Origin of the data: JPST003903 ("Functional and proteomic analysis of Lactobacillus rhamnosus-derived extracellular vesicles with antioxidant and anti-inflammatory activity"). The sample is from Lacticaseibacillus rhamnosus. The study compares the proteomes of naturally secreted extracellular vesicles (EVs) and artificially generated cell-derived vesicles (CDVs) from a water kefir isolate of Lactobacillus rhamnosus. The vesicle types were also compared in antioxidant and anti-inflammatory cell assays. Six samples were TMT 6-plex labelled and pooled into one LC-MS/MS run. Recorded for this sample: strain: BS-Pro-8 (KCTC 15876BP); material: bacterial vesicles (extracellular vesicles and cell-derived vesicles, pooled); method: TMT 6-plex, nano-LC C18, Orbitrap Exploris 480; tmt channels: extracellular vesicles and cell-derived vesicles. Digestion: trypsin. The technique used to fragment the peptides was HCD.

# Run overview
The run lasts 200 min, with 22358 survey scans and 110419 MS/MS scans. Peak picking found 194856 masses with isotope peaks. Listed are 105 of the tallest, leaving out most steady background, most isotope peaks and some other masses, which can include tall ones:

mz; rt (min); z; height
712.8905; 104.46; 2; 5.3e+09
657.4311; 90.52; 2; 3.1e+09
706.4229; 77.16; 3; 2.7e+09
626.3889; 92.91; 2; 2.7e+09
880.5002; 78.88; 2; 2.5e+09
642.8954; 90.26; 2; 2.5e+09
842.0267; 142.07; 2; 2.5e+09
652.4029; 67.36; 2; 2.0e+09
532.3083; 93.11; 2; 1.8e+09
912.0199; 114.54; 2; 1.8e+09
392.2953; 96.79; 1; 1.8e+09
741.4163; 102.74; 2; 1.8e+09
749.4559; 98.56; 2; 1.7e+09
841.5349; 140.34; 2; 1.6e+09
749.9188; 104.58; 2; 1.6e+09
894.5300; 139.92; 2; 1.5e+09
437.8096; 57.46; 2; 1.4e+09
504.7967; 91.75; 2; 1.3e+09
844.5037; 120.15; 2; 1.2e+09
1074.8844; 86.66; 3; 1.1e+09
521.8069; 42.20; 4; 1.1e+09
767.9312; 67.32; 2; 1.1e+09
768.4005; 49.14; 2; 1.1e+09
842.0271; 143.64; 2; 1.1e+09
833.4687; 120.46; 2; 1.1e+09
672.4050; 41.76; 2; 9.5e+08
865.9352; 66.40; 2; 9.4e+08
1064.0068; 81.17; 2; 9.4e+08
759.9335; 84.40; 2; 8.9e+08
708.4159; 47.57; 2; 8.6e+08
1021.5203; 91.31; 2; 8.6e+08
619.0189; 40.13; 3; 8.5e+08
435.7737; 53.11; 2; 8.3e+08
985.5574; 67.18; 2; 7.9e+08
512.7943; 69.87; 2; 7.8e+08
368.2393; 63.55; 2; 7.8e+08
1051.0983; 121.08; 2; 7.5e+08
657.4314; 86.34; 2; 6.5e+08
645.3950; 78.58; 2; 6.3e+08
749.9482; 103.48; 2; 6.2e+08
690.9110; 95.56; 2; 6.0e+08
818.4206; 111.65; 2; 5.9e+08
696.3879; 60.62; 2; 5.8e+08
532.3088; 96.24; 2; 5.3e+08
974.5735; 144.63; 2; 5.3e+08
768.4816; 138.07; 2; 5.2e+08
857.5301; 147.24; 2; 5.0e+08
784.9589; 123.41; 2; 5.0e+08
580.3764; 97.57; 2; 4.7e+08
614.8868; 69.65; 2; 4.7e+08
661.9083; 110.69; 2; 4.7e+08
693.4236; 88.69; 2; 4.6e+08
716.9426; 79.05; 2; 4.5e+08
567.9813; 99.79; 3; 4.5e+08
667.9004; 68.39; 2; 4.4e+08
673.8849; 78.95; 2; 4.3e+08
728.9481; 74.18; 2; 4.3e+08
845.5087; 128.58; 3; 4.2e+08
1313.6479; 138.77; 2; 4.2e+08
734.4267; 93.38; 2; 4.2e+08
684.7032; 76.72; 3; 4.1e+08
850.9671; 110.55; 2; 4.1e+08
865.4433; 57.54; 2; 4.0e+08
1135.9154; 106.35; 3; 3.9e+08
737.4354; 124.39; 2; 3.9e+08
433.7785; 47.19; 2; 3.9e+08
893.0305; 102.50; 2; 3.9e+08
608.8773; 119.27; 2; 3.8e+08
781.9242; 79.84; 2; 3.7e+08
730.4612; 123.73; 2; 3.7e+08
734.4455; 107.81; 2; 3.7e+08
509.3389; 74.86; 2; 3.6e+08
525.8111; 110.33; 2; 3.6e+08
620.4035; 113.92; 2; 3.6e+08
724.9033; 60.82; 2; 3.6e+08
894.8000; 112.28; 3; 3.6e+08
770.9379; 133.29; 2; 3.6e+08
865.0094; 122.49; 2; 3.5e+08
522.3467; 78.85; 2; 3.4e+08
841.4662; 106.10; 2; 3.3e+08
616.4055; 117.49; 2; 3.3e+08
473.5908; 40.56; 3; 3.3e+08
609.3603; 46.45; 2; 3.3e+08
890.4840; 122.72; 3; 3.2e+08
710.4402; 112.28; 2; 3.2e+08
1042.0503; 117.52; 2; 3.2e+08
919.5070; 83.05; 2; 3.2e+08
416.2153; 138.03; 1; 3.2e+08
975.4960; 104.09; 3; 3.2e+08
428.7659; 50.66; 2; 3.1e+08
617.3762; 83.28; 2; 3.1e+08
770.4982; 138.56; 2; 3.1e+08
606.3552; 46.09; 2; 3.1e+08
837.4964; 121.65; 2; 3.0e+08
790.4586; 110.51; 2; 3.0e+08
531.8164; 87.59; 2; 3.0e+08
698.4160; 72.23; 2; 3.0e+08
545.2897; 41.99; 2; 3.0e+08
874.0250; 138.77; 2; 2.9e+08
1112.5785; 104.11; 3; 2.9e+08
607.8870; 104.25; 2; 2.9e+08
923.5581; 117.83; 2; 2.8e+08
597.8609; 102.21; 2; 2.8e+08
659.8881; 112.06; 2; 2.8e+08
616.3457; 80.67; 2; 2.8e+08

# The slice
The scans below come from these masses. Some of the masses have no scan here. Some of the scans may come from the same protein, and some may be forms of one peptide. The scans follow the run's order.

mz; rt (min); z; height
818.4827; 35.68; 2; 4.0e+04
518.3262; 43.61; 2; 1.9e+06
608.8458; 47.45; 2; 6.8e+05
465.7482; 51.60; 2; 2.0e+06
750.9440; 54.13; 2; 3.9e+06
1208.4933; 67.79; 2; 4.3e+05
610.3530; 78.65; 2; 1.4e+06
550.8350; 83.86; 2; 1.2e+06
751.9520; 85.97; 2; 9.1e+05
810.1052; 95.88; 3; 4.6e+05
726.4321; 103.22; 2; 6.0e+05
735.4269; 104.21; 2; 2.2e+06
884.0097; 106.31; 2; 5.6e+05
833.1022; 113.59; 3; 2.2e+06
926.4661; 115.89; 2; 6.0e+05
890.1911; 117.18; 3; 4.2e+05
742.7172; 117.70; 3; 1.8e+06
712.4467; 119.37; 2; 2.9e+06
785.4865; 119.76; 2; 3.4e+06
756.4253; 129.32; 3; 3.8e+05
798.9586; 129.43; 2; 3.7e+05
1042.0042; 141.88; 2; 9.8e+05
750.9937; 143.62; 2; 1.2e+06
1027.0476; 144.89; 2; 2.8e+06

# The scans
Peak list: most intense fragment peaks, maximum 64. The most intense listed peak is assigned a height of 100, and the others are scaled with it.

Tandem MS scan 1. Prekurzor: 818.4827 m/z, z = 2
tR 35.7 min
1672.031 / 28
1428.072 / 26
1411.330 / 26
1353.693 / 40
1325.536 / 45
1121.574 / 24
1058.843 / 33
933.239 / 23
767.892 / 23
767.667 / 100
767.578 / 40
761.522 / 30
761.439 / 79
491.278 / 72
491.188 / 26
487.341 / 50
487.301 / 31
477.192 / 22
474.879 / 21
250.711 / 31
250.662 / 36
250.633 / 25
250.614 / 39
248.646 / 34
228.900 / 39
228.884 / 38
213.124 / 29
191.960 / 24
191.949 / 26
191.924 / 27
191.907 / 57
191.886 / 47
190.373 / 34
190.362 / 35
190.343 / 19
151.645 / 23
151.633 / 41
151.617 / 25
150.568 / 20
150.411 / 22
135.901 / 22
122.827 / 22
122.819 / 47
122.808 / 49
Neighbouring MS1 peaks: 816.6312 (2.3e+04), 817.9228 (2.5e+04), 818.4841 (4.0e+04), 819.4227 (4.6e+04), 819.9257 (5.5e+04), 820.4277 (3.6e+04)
Marked peaks: none made
Candidate: unknown

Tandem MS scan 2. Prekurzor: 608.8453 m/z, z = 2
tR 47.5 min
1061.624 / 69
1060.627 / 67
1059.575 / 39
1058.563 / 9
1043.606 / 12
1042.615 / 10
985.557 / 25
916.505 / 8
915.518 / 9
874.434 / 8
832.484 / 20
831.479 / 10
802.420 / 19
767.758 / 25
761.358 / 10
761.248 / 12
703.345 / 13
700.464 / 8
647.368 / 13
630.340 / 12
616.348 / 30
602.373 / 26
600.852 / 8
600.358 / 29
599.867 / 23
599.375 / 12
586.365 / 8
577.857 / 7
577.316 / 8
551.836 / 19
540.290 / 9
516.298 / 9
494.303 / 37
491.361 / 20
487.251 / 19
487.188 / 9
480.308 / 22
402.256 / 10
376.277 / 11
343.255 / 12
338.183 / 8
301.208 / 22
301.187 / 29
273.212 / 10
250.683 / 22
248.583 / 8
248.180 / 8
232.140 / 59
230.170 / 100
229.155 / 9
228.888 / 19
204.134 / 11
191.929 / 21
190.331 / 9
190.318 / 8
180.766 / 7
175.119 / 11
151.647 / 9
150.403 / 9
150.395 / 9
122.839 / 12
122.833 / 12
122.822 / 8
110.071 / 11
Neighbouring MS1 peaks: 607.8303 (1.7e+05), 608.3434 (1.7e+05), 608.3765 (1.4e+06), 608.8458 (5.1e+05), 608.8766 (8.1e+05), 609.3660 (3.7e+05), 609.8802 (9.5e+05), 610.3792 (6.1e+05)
Marked peaks: y1 (175.12); y2 (232.14); y9 (874.43); b1 (343.26); b8 (985.56); tag ion (230.17)
Candidate: (+229.16)-LTQGVAADGR
Est. probability: 30%
Close rivals: -

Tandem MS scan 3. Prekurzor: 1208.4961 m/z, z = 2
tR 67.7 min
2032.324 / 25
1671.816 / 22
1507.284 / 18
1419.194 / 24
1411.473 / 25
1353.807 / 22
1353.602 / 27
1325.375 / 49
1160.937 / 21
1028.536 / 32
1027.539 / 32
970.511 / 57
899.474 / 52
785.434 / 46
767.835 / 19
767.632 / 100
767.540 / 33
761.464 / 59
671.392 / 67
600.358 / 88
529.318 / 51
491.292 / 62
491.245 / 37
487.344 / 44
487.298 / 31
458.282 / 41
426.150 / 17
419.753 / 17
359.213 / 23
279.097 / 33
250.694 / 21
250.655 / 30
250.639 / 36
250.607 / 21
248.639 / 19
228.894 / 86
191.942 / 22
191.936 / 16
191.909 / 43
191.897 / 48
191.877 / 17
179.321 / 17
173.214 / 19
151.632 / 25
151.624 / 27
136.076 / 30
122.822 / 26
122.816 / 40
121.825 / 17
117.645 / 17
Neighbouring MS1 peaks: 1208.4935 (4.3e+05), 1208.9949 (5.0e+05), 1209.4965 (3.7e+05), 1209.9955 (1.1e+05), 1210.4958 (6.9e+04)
Marked peaks: y3 (426.15); b1 (359.21); b2 (458.28); b3 (529.32); b4 (600.36); b5 (671.39); b6 (785.43); b7 (899.47); b8 (970.51); b9 (1027.54); imm Y (136.08); b9 isotope (1028.54)
Candidate: (+229.16)-EVAAANNAGTTDDDEGDDYDE
Est. probability: 98%
Close rivals: -

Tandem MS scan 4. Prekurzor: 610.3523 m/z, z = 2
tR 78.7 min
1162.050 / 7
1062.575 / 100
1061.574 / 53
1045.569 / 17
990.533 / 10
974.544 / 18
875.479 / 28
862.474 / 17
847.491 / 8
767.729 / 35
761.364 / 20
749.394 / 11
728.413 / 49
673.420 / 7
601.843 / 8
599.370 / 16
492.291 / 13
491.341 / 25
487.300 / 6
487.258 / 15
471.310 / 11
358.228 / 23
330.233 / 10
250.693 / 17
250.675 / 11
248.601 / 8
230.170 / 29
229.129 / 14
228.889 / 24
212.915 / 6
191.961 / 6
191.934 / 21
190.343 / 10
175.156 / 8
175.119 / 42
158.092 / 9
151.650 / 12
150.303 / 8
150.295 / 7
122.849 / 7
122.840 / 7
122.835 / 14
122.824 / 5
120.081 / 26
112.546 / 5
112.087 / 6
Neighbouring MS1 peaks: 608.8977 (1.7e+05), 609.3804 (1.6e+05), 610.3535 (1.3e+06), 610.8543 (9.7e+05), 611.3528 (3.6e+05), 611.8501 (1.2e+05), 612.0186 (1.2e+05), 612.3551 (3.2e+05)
Marked peaks: y1 (175.12); y4 (492.29); y6 (749.39); y7 (862.47); b1 (358.23); b2 (471.31); b3 (599.37); b4 (728.41); b5 (875.48); b6 (974.54); y1-NH3 (158.09); y2-NH3 (229.13); a1 (330.23); precursor-NH3^2 (601.84); imm R-NH3 (112.09); imm F (120.08); tag ion (230.17)
Candidate: (+229.16)-QLQEFVAR
Est. probability: 99%
Close rivals: -

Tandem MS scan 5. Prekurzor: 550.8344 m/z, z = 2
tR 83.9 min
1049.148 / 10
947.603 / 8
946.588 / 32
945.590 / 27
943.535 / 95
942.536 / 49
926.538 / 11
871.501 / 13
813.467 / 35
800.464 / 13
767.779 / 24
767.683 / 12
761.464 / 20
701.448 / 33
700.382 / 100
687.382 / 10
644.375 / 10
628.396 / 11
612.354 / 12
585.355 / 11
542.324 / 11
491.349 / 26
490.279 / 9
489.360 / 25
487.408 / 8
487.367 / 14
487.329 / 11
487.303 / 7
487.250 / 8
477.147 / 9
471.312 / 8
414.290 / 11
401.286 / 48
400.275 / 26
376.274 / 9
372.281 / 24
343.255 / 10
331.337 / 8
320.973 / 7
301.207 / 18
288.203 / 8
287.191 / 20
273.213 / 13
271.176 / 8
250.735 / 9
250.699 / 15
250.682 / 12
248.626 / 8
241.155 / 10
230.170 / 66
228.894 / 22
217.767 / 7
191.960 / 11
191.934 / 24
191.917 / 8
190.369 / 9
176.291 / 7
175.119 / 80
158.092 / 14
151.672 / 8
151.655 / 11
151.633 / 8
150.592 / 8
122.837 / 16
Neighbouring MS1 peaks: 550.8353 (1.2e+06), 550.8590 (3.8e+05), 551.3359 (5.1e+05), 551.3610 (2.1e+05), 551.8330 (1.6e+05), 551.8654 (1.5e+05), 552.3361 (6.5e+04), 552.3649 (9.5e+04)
Marked peaks: y1 (175.12); y2 (288.20); y3 (401.29); y6 (687.38); y7 (800.46); b1 (301.21); b2 (414.29); b3 (471.31); b4 (585.36); b5 (700.38); b6 (813.47); y1-NH3 (158.09); y2-NH3 (271.18); a1 (273.21); precursor-NH3^2 (542.32); tag ion (230.17)
Candidate: (+229.16)-AIGNDLLR
Est. probability: 99%
Close rivals: -

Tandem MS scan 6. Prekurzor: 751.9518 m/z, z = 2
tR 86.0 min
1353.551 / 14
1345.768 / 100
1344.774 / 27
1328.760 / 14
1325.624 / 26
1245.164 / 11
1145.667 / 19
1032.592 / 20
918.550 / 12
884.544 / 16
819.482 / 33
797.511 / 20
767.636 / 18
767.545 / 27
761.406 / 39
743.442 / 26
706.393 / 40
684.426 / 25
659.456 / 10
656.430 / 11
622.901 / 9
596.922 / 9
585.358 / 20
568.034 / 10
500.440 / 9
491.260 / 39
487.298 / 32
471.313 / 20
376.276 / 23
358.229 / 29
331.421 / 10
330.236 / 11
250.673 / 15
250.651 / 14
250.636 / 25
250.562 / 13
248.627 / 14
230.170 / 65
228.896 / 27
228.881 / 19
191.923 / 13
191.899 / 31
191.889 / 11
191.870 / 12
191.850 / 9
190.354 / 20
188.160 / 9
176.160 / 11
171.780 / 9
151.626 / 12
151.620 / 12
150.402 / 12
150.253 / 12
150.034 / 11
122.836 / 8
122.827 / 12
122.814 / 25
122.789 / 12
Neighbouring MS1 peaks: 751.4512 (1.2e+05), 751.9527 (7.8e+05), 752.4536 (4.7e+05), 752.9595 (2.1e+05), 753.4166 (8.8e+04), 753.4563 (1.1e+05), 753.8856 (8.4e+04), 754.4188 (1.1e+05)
Marked peaks: y1 (376.28); y5 (706.39); y6 (819.48); y7 (918.55); y8 (1032.59); y9 (1145.67); b1 (358.23); b2 (471.31); b3 (585.36); b4 (684.43); b5 (797.51); b6 (884.54); a1 (330.24); a4 (656.43); precursor-NH3^2 (743.44); tag ion (230.17)
Candidate: (+229.16)-QLNVLSGGEK(+229.16)
Est. probability: 99%
Close rivals: -

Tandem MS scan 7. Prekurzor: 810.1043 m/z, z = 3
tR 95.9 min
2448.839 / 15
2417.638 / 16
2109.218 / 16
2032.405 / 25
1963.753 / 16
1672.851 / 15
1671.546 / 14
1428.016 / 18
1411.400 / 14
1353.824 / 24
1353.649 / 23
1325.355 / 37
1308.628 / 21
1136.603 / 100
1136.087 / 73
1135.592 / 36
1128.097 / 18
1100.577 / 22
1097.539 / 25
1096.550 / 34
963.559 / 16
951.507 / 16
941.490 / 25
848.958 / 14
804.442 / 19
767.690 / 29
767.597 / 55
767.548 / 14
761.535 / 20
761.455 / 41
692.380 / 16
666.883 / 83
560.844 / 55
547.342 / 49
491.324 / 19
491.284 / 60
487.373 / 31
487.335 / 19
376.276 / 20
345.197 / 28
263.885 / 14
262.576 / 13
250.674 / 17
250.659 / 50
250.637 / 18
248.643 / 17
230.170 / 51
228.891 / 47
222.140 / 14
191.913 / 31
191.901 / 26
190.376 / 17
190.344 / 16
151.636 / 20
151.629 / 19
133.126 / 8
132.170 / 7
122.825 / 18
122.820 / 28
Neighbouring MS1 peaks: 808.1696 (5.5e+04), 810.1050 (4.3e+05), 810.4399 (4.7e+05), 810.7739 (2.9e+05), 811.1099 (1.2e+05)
Marked peaks: y1 (376.28); y3 (547.34); y8 (1096.55); y10 (1308.63); b1 (345.20); b4 (692.38); b6^2 (560.84); b8^2 (666.88); b13^2 (941.49); tag ion (230.17)
Candidate: (+229.16)-DALYAK(+229.16)PDFSEADGNK(+229.16)
Est. probability: 90%
Close rivals: -

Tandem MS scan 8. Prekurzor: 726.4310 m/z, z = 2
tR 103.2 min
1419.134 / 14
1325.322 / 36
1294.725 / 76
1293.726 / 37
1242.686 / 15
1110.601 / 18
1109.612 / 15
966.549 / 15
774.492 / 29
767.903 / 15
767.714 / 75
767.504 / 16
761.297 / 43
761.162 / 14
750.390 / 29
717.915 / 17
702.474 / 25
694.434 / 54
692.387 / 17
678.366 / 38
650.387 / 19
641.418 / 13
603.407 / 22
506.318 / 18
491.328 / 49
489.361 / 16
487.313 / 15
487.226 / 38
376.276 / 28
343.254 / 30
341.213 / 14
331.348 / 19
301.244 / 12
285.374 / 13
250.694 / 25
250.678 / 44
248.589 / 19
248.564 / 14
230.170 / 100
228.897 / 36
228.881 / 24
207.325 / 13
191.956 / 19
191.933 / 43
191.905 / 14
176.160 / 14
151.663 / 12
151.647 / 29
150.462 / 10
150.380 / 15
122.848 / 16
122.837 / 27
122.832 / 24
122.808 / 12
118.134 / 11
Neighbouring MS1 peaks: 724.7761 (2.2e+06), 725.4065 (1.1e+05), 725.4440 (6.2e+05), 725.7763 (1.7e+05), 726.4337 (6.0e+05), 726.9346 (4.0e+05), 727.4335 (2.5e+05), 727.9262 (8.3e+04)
Marked peaks: y1 (376.28); y2 (489.36); y3 (603.41); y4 (702.47); y7 (1109.61); b1 (343.25); b2 (506.32); b4 (750.39); precursor-NH3^2 (717.92); tag ion (230.17)
Candidate: (+229.16)-LYEDVNLK(+229.16)
Est. probability: 90%
Close rivals: -

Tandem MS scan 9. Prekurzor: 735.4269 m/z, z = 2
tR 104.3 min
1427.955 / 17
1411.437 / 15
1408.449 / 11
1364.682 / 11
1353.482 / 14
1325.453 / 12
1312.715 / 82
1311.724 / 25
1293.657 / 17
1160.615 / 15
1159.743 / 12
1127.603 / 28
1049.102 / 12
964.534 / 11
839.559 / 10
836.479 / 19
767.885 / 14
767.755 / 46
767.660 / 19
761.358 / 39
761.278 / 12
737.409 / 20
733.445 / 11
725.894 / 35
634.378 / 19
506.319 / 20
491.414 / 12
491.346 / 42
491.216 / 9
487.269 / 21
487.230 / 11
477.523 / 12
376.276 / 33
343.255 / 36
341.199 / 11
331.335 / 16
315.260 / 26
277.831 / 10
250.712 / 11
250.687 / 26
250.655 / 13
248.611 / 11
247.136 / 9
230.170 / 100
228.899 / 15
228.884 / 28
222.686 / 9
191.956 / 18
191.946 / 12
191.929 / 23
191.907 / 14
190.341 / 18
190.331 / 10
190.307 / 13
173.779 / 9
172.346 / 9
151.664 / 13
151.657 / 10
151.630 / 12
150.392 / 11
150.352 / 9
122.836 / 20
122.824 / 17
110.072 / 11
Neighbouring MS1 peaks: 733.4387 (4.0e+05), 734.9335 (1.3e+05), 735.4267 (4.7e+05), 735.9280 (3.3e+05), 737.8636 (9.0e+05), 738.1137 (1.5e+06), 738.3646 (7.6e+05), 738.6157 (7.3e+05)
Marked peaks: y1 (376.28); y4 (737.41); y5 (836.48); y6 (964.53); y7 (1127.60); b1 (343.26); b2 (506.32); b3 (634.38); b4 (733.45); a1 (315.26); tag ion (230.17)
Candidate: (+229.16)-LYQVMTEK(+229.16)
Est. probability: 99%
Close rivals: -

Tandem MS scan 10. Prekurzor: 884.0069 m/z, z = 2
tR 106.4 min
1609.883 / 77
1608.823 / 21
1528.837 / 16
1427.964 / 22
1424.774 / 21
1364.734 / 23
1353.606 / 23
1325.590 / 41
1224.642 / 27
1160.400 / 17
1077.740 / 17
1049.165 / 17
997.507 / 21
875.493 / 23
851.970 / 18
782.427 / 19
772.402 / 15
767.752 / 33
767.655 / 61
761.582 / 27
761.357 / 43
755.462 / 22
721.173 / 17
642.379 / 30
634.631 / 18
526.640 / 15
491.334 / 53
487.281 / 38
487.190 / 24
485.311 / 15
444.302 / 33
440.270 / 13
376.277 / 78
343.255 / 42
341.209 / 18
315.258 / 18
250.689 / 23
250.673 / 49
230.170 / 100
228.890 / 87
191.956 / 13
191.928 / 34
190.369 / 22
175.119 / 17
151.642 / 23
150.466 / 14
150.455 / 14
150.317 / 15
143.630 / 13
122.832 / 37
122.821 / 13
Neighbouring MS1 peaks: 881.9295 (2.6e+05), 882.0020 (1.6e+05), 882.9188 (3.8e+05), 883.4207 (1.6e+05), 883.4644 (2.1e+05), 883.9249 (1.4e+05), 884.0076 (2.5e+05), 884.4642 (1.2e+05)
Marked peaks: y1 (376.28); y4 (782.43); y6 (997.51); y8 (1224.64); b1 (343.26); b2 (444.30); a1 (315.26); precursor-NH3^2 (875.49); tag ion (230.17)
Candidate: (+229.16)-LTVNLSQYQDK(+229.16)
Est. probability: 80%
Close rivals: -

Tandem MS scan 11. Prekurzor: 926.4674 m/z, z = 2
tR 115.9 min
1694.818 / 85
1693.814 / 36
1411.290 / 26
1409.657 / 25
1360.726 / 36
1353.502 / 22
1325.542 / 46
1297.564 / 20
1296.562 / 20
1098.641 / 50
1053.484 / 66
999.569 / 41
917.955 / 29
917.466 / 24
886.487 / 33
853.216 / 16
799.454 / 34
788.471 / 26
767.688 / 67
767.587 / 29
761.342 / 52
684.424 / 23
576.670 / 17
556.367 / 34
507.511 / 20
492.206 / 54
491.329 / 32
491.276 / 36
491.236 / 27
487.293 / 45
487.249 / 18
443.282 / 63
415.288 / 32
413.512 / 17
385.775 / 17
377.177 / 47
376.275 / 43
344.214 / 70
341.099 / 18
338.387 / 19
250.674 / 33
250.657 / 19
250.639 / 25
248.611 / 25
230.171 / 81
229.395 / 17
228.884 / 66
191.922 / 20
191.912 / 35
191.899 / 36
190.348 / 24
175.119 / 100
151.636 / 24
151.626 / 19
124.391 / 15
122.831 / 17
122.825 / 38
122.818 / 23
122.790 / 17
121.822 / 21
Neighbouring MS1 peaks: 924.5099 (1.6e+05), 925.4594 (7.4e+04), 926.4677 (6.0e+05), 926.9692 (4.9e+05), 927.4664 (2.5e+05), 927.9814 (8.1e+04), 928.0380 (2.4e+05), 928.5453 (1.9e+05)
Marked peaks: y1 (175.12); y3 (377.18); y4 (492.21); y9 (1053.48); y11 (1296.56); y12 (1409.66); b1 (344.21); b2 (443.28); b3 (556.37); b4 (684.42); b5 (799.45); b6 (886.49); b7 (999.57); b8 (1098.64); b10 (1360.73); a2 (415.29); precursor-H2O^2 (917.47); precursor-NH3^2 (917.96); tag ion (230.17); y11 isotope (1297.56)
Candidate: (+229.16)-NVIQDSIVFDDSDR
Est. probability: 99%
Close rivals: -

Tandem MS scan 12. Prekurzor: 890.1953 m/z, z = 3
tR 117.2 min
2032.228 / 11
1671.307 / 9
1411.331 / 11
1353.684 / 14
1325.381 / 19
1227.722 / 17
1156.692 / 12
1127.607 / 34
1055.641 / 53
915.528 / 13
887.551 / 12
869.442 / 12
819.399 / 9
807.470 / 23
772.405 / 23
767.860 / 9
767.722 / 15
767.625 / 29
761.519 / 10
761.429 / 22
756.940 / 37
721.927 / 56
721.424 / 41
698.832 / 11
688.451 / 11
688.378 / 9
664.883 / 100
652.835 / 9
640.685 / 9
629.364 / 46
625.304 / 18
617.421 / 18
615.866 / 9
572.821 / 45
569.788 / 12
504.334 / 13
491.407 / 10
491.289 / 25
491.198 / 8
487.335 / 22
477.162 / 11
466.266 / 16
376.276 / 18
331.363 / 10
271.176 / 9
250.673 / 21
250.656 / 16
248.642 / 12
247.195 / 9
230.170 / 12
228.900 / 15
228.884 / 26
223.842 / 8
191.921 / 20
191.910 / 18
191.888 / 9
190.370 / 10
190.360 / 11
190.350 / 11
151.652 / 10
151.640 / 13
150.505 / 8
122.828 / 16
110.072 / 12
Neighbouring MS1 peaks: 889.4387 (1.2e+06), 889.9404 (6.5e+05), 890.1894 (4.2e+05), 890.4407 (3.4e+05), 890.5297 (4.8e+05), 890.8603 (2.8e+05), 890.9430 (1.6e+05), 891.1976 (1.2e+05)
Marked peaks: y1 (376.28); y2 (504.33); y3 (617.42); y4 (688.45); y6 (887.55); y8 (1055.64); y9 (1156.69); y10 (1227.72); b4^2 (466.27); b6^2 (572.82); b7^2 (629.36); b8^2 (664.88); b9^2 (721.42); b10^2 (756.94); b11^2 (807.47); b6-NH3 (1127.61); tag ion (230.17); b9^2 isotope (721.93)
Candidate: (+229.16)-DK(+229.16)NDVNLAIATPAAQALQK(+229.16)
Est. probability: 99%
Close rivals: -

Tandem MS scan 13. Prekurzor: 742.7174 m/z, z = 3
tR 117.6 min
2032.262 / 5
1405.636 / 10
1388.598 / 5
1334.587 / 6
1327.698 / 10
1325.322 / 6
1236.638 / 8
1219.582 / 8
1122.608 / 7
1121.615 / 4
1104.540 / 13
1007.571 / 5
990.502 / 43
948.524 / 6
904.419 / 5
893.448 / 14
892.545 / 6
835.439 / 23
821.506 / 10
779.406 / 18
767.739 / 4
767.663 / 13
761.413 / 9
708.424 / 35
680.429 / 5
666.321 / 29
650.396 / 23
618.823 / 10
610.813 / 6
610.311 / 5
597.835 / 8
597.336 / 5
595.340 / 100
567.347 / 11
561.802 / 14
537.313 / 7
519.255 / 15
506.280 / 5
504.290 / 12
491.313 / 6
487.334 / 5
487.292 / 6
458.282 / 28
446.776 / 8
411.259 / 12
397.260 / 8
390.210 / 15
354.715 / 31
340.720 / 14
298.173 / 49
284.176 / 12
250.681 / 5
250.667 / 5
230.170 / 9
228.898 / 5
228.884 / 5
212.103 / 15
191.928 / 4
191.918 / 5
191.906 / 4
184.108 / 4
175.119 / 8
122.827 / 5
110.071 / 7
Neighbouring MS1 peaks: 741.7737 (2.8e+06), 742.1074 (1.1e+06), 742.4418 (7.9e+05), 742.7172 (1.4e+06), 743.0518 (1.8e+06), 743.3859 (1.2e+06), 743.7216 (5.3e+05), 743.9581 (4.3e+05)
Marked peaks: y1 (175.12); y3 (390.21); y4 (519.26); y5 (666.32); y6 (779.41); y7 (893.45); y8 (990.50); y9 (1104.54); y10 (1219.58); y11 (1334.59); y12 (1405.64); b2 (458.28); b3 (595.34); b3^2 (298.17); b4 (708.42); b4^2 (354.72); b5 (821.51); b5^2 (411.26); b6 (892.55); b6^2 (446.78); b7 (1007.57); b7^2 (504.29); b8 (1122.61); b8^2 (561.80); b9 (1236.64); b9^2 (618.82); y12-NH3 (1388.60); b9-NH3^2 (610.31); a3 (567.35); a4 (680.43); int NP-CO (184.11); int NP (212.10); imm H (110.07); tag ion (230.17); b9-NH3^2 isotope (610.81)
Candidate: (+229.16)-LDHIIADDNPNLFESQR
Est. probability: 99%
Close rivals: -
Likely also present: (+229.16)-FELTDIPPAPR [z=2] - b2 (506.28); y5 (537.31); y6 (650.40); b5 (835.44); b6 (948.52)

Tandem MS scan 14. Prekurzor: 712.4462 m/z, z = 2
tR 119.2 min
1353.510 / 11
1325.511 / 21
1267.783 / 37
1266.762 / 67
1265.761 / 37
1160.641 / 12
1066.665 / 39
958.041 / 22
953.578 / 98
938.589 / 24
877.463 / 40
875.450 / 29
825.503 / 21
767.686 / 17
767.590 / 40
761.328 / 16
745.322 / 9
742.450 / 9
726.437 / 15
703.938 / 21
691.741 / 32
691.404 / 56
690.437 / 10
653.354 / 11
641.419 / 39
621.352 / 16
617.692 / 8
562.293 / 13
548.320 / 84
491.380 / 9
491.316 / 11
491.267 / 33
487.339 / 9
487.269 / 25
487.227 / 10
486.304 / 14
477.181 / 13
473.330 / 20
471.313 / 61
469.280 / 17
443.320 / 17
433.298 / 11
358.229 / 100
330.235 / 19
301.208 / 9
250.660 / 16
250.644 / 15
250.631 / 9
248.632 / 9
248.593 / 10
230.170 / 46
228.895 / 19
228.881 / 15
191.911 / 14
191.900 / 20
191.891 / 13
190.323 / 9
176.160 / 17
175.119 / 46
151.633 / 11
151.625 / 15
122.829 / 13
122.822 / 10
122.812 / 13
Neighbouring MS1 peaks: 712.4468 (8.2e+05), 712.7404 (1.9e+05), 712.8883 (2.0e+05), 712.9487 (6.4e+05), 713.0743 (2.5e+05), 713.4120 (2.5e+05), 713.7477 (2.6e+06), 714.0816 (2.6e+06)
Marked peaks: y1 (175.12); y4 (486.30); y9 (953.58); y10 (1066.67); b1 (358.23); b2 (471.31); b5 (726.44); b6 (825.50); b7 (938.59); y4-NH3 (469.28); a1 (330.24); a2 (443.32); precursor-NH3^2 (703.94); tag ion (230.17)
Candidate: (+229.16)-QLPASVLPTLR
Est. probability: 99%
Close rivals: -

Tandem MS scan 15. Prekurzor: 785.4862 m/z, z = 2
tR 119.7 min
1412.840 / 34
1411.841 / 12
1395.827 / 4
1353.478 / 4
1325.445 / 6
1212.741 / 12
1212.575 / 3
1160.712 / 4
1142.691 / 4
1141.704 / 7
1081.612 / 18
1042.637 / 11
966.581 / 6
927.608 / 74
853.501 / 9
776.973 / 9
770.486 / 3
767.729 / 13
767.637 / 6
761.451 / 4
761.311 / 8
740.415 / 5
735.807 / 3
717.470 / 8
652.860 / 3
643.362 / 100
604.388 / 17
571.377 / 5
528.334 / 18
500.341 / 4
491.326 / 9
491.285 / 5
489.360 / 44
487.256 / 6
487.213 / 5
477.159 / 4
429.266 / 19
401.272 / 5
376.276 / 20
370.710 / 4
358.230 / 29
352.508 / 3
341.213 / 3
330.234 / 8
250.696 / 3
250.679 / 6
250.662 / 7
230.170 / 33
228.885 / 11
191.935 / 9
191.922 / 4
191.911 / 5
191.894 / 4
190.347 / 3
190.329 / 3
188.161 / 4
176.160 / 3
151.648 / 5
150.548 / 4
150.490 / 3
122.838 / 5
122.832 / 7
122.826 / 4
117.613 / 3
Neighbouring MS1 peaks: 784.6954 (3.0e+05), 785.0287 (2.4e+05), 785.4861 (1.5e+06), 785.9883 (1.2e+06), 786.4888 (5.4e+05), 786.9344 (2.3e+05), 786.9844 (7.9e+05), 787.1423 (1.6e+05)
Marked peaks: y1 (376.28); y2 (489.36); y3 (604.39); y4 (717.47); y6 (927.61); y7 (1042.64); y8 (1141.70); y9 (1212.74); b1 (358.23); b2 (429.27); b3 (528.33); b4 (643.36); b5 (740.42); b6 (853.50); b7 (966.58); b8 (1081.61); a1 (330.23); a2 (401.27); a3 (500.34); precursor-NH3^2 (776.97); tag ion (230.17)
Candidate: (+229.16)-QAVDPIIDLK(+229.16)
Est. probability: 99%
Close rivals: -

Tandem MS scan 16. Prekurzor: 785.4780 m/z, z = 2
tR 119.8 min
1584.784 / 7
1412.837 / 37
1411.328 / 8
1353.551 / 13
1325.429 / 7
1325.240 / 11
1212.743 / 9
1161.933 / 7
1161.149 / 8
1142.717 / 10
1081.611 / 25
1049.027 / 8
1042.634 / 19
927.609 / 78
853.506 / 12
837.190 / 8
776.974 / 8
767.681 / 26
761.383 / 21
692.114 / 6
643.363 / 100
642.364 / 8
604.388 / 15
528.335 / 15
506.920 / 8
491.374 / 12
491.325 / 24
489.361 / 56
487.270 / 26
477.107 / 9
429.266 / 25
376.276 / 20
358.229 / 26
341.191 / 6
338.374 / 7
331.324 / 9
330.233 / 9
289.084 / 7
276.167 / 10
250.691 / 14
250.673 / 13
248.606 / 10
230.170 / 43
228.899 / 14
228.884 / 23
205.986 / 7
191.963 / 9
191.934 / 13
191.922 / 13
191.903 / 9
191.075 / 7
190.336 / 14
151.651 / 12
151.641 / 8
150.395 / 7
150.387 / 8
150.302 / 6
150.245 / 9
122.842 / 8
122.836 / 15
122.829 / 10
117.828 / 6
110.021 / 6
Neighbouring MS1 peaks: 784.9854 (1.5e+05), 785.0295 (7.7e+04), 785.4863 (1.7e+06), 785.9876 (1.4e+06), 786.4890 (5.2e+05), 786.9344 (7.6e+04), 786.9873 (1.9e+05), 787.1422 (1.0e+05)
Same precursor as scan 15 and at about the same time. Shared peaks include scan 15's b6, b8, y1, y2, y3, y6, y7 and y9.
Marked peaks: y1 (376.28); y2 (489.36); y3 (604.39); y6 (927.61); y7 (1042.63); y9 (1212.74); b1 (358.23); b2 (429.27); b3 (528.34); b4 (643.36); b6 (853.51); b8 (1081.61); a1 (330.23); precursor-NH3^2 (776.97); tag ion (230.17)
Candidate: (+229.16)-QAVDPIIDLK(+229.16)
Est. probability: 90%
Close rivals: -

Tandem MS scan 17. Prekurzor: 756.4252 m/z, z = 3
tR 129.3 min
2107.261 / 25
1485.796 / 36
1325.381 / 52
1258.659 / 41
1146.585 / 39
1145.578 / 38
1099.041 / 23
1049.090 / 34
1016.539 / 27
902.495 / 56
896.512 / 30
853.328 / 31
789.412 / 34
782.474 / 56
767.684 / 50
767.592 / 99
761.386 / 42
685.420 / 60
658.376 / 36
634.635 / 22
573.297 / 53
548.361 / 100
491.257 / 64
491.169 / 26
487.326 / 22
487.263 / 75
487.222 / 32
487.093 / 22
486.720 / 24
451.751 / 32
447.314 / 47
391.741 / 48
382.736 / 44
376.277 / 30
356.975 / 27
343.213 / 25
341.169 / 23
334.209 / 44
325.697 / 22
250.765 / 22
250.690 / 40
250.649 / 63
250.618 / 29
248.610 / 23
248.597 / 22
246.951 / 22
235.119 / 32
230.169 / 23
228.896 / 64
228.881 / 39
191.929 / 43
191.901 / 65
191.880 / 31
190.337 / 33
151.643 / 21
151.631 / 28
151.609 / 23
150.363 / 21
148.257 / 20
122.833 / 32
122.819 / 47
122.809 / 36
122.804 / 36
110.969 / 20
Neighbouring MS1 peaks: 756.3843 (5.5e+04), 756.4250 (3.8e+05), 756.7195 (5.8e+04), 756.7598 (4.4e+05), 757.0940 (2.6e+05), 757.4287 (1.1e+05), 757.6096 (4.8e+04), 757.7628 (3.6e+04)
Marked peaks: y1 (376.28); y2 (447.31); y3 (548.36); y4 (685.42); y4^2 (343.21); y5 (782.47); y5^2 (391.74); y6 (896.51); b4 (658.38); b5 (789.41); b6 (902.50); b7 (1016.54); b8 (1145.58); b9 (1258.66); b11 (1485.80); y4-H2O^2 (334.21); y5-H2O^2 (382.74); tag ion (230.17); b8 isotope (1146.59)
Candidate: (+229.16)-LNSNMLNELINPHTAK(+229.16)
Est. probability: 99%
Close rivals: -

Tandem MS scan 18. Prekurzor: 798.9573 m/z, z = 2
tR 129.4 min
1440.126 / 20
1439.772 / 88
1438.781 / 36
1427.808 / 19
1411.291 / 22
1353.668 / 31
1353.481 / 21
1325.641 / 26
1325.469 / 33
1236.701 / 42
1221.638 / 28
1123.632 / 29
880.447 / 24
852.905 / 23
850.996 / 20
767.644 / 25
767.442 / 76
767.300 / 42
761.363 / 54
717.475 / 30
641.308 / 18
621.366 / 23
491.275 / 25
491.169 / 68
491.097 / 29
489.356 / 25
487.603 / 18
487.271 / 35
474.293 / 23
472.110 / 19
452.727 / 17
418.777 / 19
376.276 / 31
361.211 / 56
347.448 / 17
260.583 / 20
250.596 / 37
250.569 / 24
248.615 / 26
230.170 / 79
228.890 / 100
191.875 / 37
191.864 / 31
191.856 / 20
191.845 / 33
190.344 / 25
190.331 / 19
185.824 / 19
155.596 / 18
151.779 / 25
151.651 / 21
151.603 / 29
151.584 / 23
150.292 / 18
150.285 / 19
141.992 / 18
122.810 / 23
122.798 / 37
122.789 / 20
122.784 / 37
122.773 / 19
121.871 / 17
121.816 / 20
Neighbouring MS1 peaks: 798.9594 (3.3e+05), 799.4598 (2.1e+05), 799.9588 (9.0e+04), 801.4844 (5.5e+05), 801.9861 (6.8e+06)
Marked peaks: y1 (376.28); y2 (489.36); y4 (717.48); y8 (1123.63); y9 (1236.70); b1 (361.21); b2 (474.29); b3 (621.37); b6 (880.45); b9 (1221.64); tag ion (230.17)
Candidate: (+229.16)-MLFSGDEVLK(+229.16)
Est. probability: 99%
Close rivals: -

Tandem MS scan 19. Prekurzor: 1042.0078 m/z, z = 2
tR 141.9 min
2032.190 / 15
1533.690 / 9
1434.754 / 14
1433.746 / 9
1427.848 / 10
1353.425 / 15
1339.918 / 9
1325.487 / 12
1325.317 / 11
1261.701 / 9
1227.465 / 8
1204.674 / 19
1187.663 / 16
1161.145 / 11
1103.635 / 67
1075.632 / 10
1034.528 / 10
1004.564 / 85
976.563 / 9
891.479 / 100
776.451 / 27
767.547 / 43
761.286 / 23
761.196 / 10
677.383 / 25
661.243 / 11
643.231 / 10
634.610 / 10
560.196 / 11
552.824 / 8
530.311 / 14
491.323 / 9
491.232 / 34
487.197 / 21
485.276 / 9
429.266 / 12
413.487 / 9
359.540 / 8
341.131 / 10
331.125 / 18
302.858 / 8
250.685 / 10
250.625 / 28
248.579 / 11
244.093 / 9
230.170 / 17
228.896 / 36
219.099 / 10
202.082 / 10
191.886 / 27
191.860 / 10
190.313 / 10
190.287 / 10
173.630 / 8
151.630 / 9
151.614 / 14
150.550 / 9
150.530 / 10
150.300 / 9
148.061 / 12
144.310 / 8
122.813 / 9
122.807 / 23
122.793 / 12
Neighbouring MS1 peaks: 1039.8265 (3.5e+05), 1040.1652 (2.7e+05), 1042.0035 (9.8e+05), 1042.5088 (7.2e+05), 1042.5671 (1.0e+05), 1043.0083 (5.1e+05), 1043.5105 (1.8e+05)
Marked peaks: y1 (148.06); y2 (219.10); b2 (429.27); b3 (530.31); b4 (677.38); b5 (776.45); b6 (891.48); b7 (1004.56); b8 (1103.64); b9 (1204.67); b10 (1261.70); b12 (1433.75); b9-NH3 (1187.66); a7 (976.56); a8 (1075.63); int SNE (331.13); tag ion (230.17); b12 isotope (1434.75)
Candidate: (+229.16)-AQTFVDIVTGGDSNETAE
Est. probability: 99%
Close rivals: -

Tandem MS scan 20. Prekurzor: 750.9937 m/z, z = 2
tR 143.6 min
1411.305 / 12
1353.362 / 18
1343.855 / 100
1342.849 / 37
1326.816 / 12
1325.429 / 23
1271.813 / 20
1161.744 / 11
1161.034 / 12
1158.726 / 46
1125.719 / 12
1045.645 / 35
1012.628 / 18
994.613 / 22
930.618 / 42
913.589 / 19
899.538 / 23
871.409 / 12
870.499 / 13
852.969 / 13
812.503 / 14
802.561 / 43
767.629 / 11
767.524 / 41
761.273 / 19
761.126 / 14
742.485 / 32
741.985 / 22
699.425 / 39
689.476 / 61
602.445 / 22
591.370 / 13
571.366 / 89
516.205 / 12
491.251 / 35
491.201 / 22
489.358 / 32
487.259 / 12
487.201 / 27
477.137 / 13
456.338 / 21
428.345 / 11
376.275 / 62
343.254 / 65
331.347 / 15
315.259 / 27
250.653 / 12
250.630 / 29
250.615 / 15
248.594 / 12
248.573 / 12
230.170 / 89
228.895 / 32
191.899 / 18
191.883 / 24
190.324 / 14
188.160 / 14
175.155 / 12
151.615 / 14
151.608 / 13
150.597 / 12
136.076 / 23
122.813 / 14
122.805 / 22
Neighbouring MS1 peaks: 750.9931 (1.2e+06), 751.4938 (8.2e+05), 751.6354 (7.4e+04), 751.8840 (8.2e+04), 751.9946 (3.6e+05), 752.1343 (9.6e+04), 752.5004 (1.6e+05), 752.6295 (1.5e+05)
Marked peaks: y1 (376.28); y2 (489.36); y3 (602.45); y4 (689.48); y5 (802.56); y6 (930.62); y7 (1045.65); y8 (1158.73); b1 (343.25); b2 (456.34); b3 (571.37); b4 (699.43); b5 (812.50); b6 (899.54); b7 (1012.63); b8 (1125.72); y6-NH3 (913.59); b7-H2O (994.61); a1 (315.26); a2 (428.35); precursor-H2O^2 (741.99); precursor-NH3^2 (742.49); tag ion (230.17)
Candidate: (+229.16)-LIDQLSLLK(+229.16)
Est. probability: 99%
Close rivals: -

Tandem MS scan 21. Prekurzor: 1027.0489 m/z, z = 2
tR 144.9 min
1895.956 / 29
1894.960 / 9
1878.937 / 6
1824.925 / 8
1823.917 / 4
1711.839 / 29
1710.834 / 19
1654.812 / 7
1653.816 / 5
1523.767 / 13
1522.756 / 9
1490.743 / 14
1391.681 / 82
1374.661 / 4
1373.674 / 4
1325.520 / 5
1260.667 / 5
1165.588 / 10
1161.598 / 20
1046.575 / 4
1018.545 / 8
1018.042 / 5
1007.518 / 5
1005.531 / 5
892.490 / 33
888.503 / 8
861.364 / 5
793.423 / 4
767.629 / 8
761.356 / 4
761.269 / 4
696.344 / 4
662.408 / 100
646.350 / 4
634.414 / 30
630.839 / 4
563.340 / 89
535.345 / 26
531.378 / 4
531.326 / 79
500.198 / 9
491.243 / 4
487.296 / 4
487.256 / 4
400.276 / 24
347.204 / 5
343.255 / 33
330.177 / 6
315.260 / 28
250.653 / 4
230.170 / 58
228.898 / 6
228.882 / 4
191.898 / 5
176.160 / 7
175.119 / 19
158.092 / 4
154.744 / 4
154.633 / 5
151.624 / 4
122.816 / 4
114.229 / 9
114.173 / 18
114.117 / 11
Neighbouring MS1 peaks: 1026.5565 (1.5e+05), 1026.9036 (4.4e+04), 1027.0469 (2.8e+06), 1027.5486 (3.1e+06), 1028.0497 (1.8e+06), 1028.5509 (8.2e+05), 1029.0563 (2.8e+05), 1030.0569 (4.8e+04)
Marked peaks: y1 (175.12); y3 (347.20); y5 (531.33); y6 (646.35); y7 (793.42); y8 (892.49); y9 (1007.52); y11 (1165.59); y13 (1391.68); y13^2 (696.34); y14 (1490.74); y15 (1653.82); y16 (1710.83); b1 (343.26); b2 (400.28); b3 (563.34); b4 (662.41); b6 (888.50); b8 (1046.58); b9 (1161.60); b10 (1260.67); b12 (1522.76); y1-NH3 (158.09); y3-NH3 (330.18); y13-H2O (1373.67); y13-NH3 (1374.66); a1 (315.26); a3 (535.35); a4 (634.41); precursor-H2O^2 (1018.04); int PESAD (500.20); tag ion (230.17); precursor-H2O^2 isotope (1018.55); b12 isotope (1523.77); y15 isotope (1654.81); y16 isotope (1711.84)
Candidate: (+229.16)-IGYVPESADVFDALTAR
Est. probability: 99%
Close rivals: -

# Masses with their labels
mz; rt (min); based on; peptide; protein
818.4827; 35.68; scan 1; unknown; -
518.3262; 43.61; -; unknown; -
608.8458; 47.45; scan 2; (+229.16)-LTQGVAADGR (only a guess); MFS transporter (A0A508YVS4), if the peptide is right
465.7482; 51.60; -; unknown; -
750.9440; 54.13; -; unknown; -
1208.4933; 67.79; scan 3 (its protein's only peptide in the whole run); (+229.16)-EVAAANNAGTTDDDEGDDYDE; PTS sugar transporter subunit IIC (A0A508Z3R4) (rests on one peptide)
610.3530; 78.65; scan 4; (+229.16)-QLQEFVAR; Putative ABC transporter ATP-binding protein YheS (A0A6N2Y1H2)
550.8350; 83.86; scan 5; (+229.16)-AIGNDLLR; Putative ABC transporter ATP-binding protein YheS (A0A6N2Y1H2)
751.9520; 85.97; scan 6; (+229.16)-QLNVLSGGEK(+229.16); Putative ABC transporter ATP-binding protein YheS (A0A6N2Y1H2)
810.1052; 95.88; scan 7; (+229.16)-DALYAK(+229.16)PDFSEADGNK(+229.16); Putative ABC transporter ATP-binding protein YheS (A0A6N2Y1H2)
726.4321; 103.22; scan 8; (+229.16)-LYEDVNLK(+229.16); Putative ABC transporter ATP-binding protein YheS (A0A6N2Y1H2)
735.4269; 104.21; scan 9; (+229.16)-LYQVMTEK(+229.16); Putative ABC transporter ATP-binding protein YheS (A0A6N2Y1H2)
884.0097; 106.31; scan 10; (+229.16)-LTVNLSQYQDK(+229.16) (uncertain); DUF2075 domain-containing protein (A0AAP8IZ05), if the peptide is right
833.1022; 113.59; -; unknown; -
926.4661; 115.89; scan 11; (+229.16)-NVIQDSIVFDDSDR; Restriction endonuclease subunit S (A0AB74IAQ9)
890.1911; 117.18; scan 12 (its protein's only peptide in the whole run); (+229.16)-DK(+229.16)NDVNLAIATPAAQALQK(+229.16); ABC transporter substrate-binding protein (A0AAP8IYT1) (rests on one peptide)
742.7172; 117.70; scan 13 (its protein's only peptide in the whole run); (+229.16)-LDHIIADDNPNLFESQR; DUF1003 domain-containing protein (A0AAP8J112) (rests on one peptide)
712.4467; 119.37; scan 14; (+229.16)-QLPASVLPTLR; MFS transporter (A0A508YVS4)
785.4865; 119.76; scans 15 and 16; (+229.16)-QAVDPIIDLK(+229.16); MFS transporter (A0A508YVS4)
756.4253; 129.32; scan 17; (+229.16)-LNSNMLNELINPHTAK(+229.16); MFS transporter (A0A508YVS4)
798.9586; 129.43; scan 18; (+229.16)-MLFSGDEVLK(+229.16); Putative ABC transporter ATP-binding protein YheS (A0A6N2Y1H2)
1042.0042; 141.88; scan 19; (+229.16)-AQTFVDIVTGGDSNETAE; ABC transporter ATP-binding protein (A0AAP8J032)
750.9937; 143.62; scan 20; (+229.16)-LIDQLSLLK(+229.16); Restriction endonuclease subunit S (A0AB74IAQ9)
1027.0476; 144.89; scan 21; (+229.16)-IGYVPESADVFDALTAR; ABC transporter ATP-binding protein (A0AAP8J032)

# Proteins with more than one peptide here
- Scans 4, 5, 6, 7, 8, 9 and 18: 7 peptides of Putative ABC transporter ATP-binding protein YheS (yheS_1, A0A6N2Y1H2). These scans cover residues 16-23, 92-115, 264-271, 314-321 and 427-446 of its 545 residues.
- Scans 11 and 20: 2 peptides of Restriction endonuclease subunit S (E6L36_04280, A0AB74IAQ9). These scans cover residues 25-33 and 53-66 of its 407 residues.
- Scans 14, 15, 16 and 17: 3 peptides of MFS transporter (E6L36_10695, A0A508YVS4). These scans cover residues 246-255 and 426-452 of its 497 residues. Scan 2 may belong here too.
- Scans 19 and 21: 2 peptides of ABC transporter ATP-binding protein (CYJ91_09215, A0AAP8J032). These scans cover residues 80-96 and 248-265 of its 265 residues.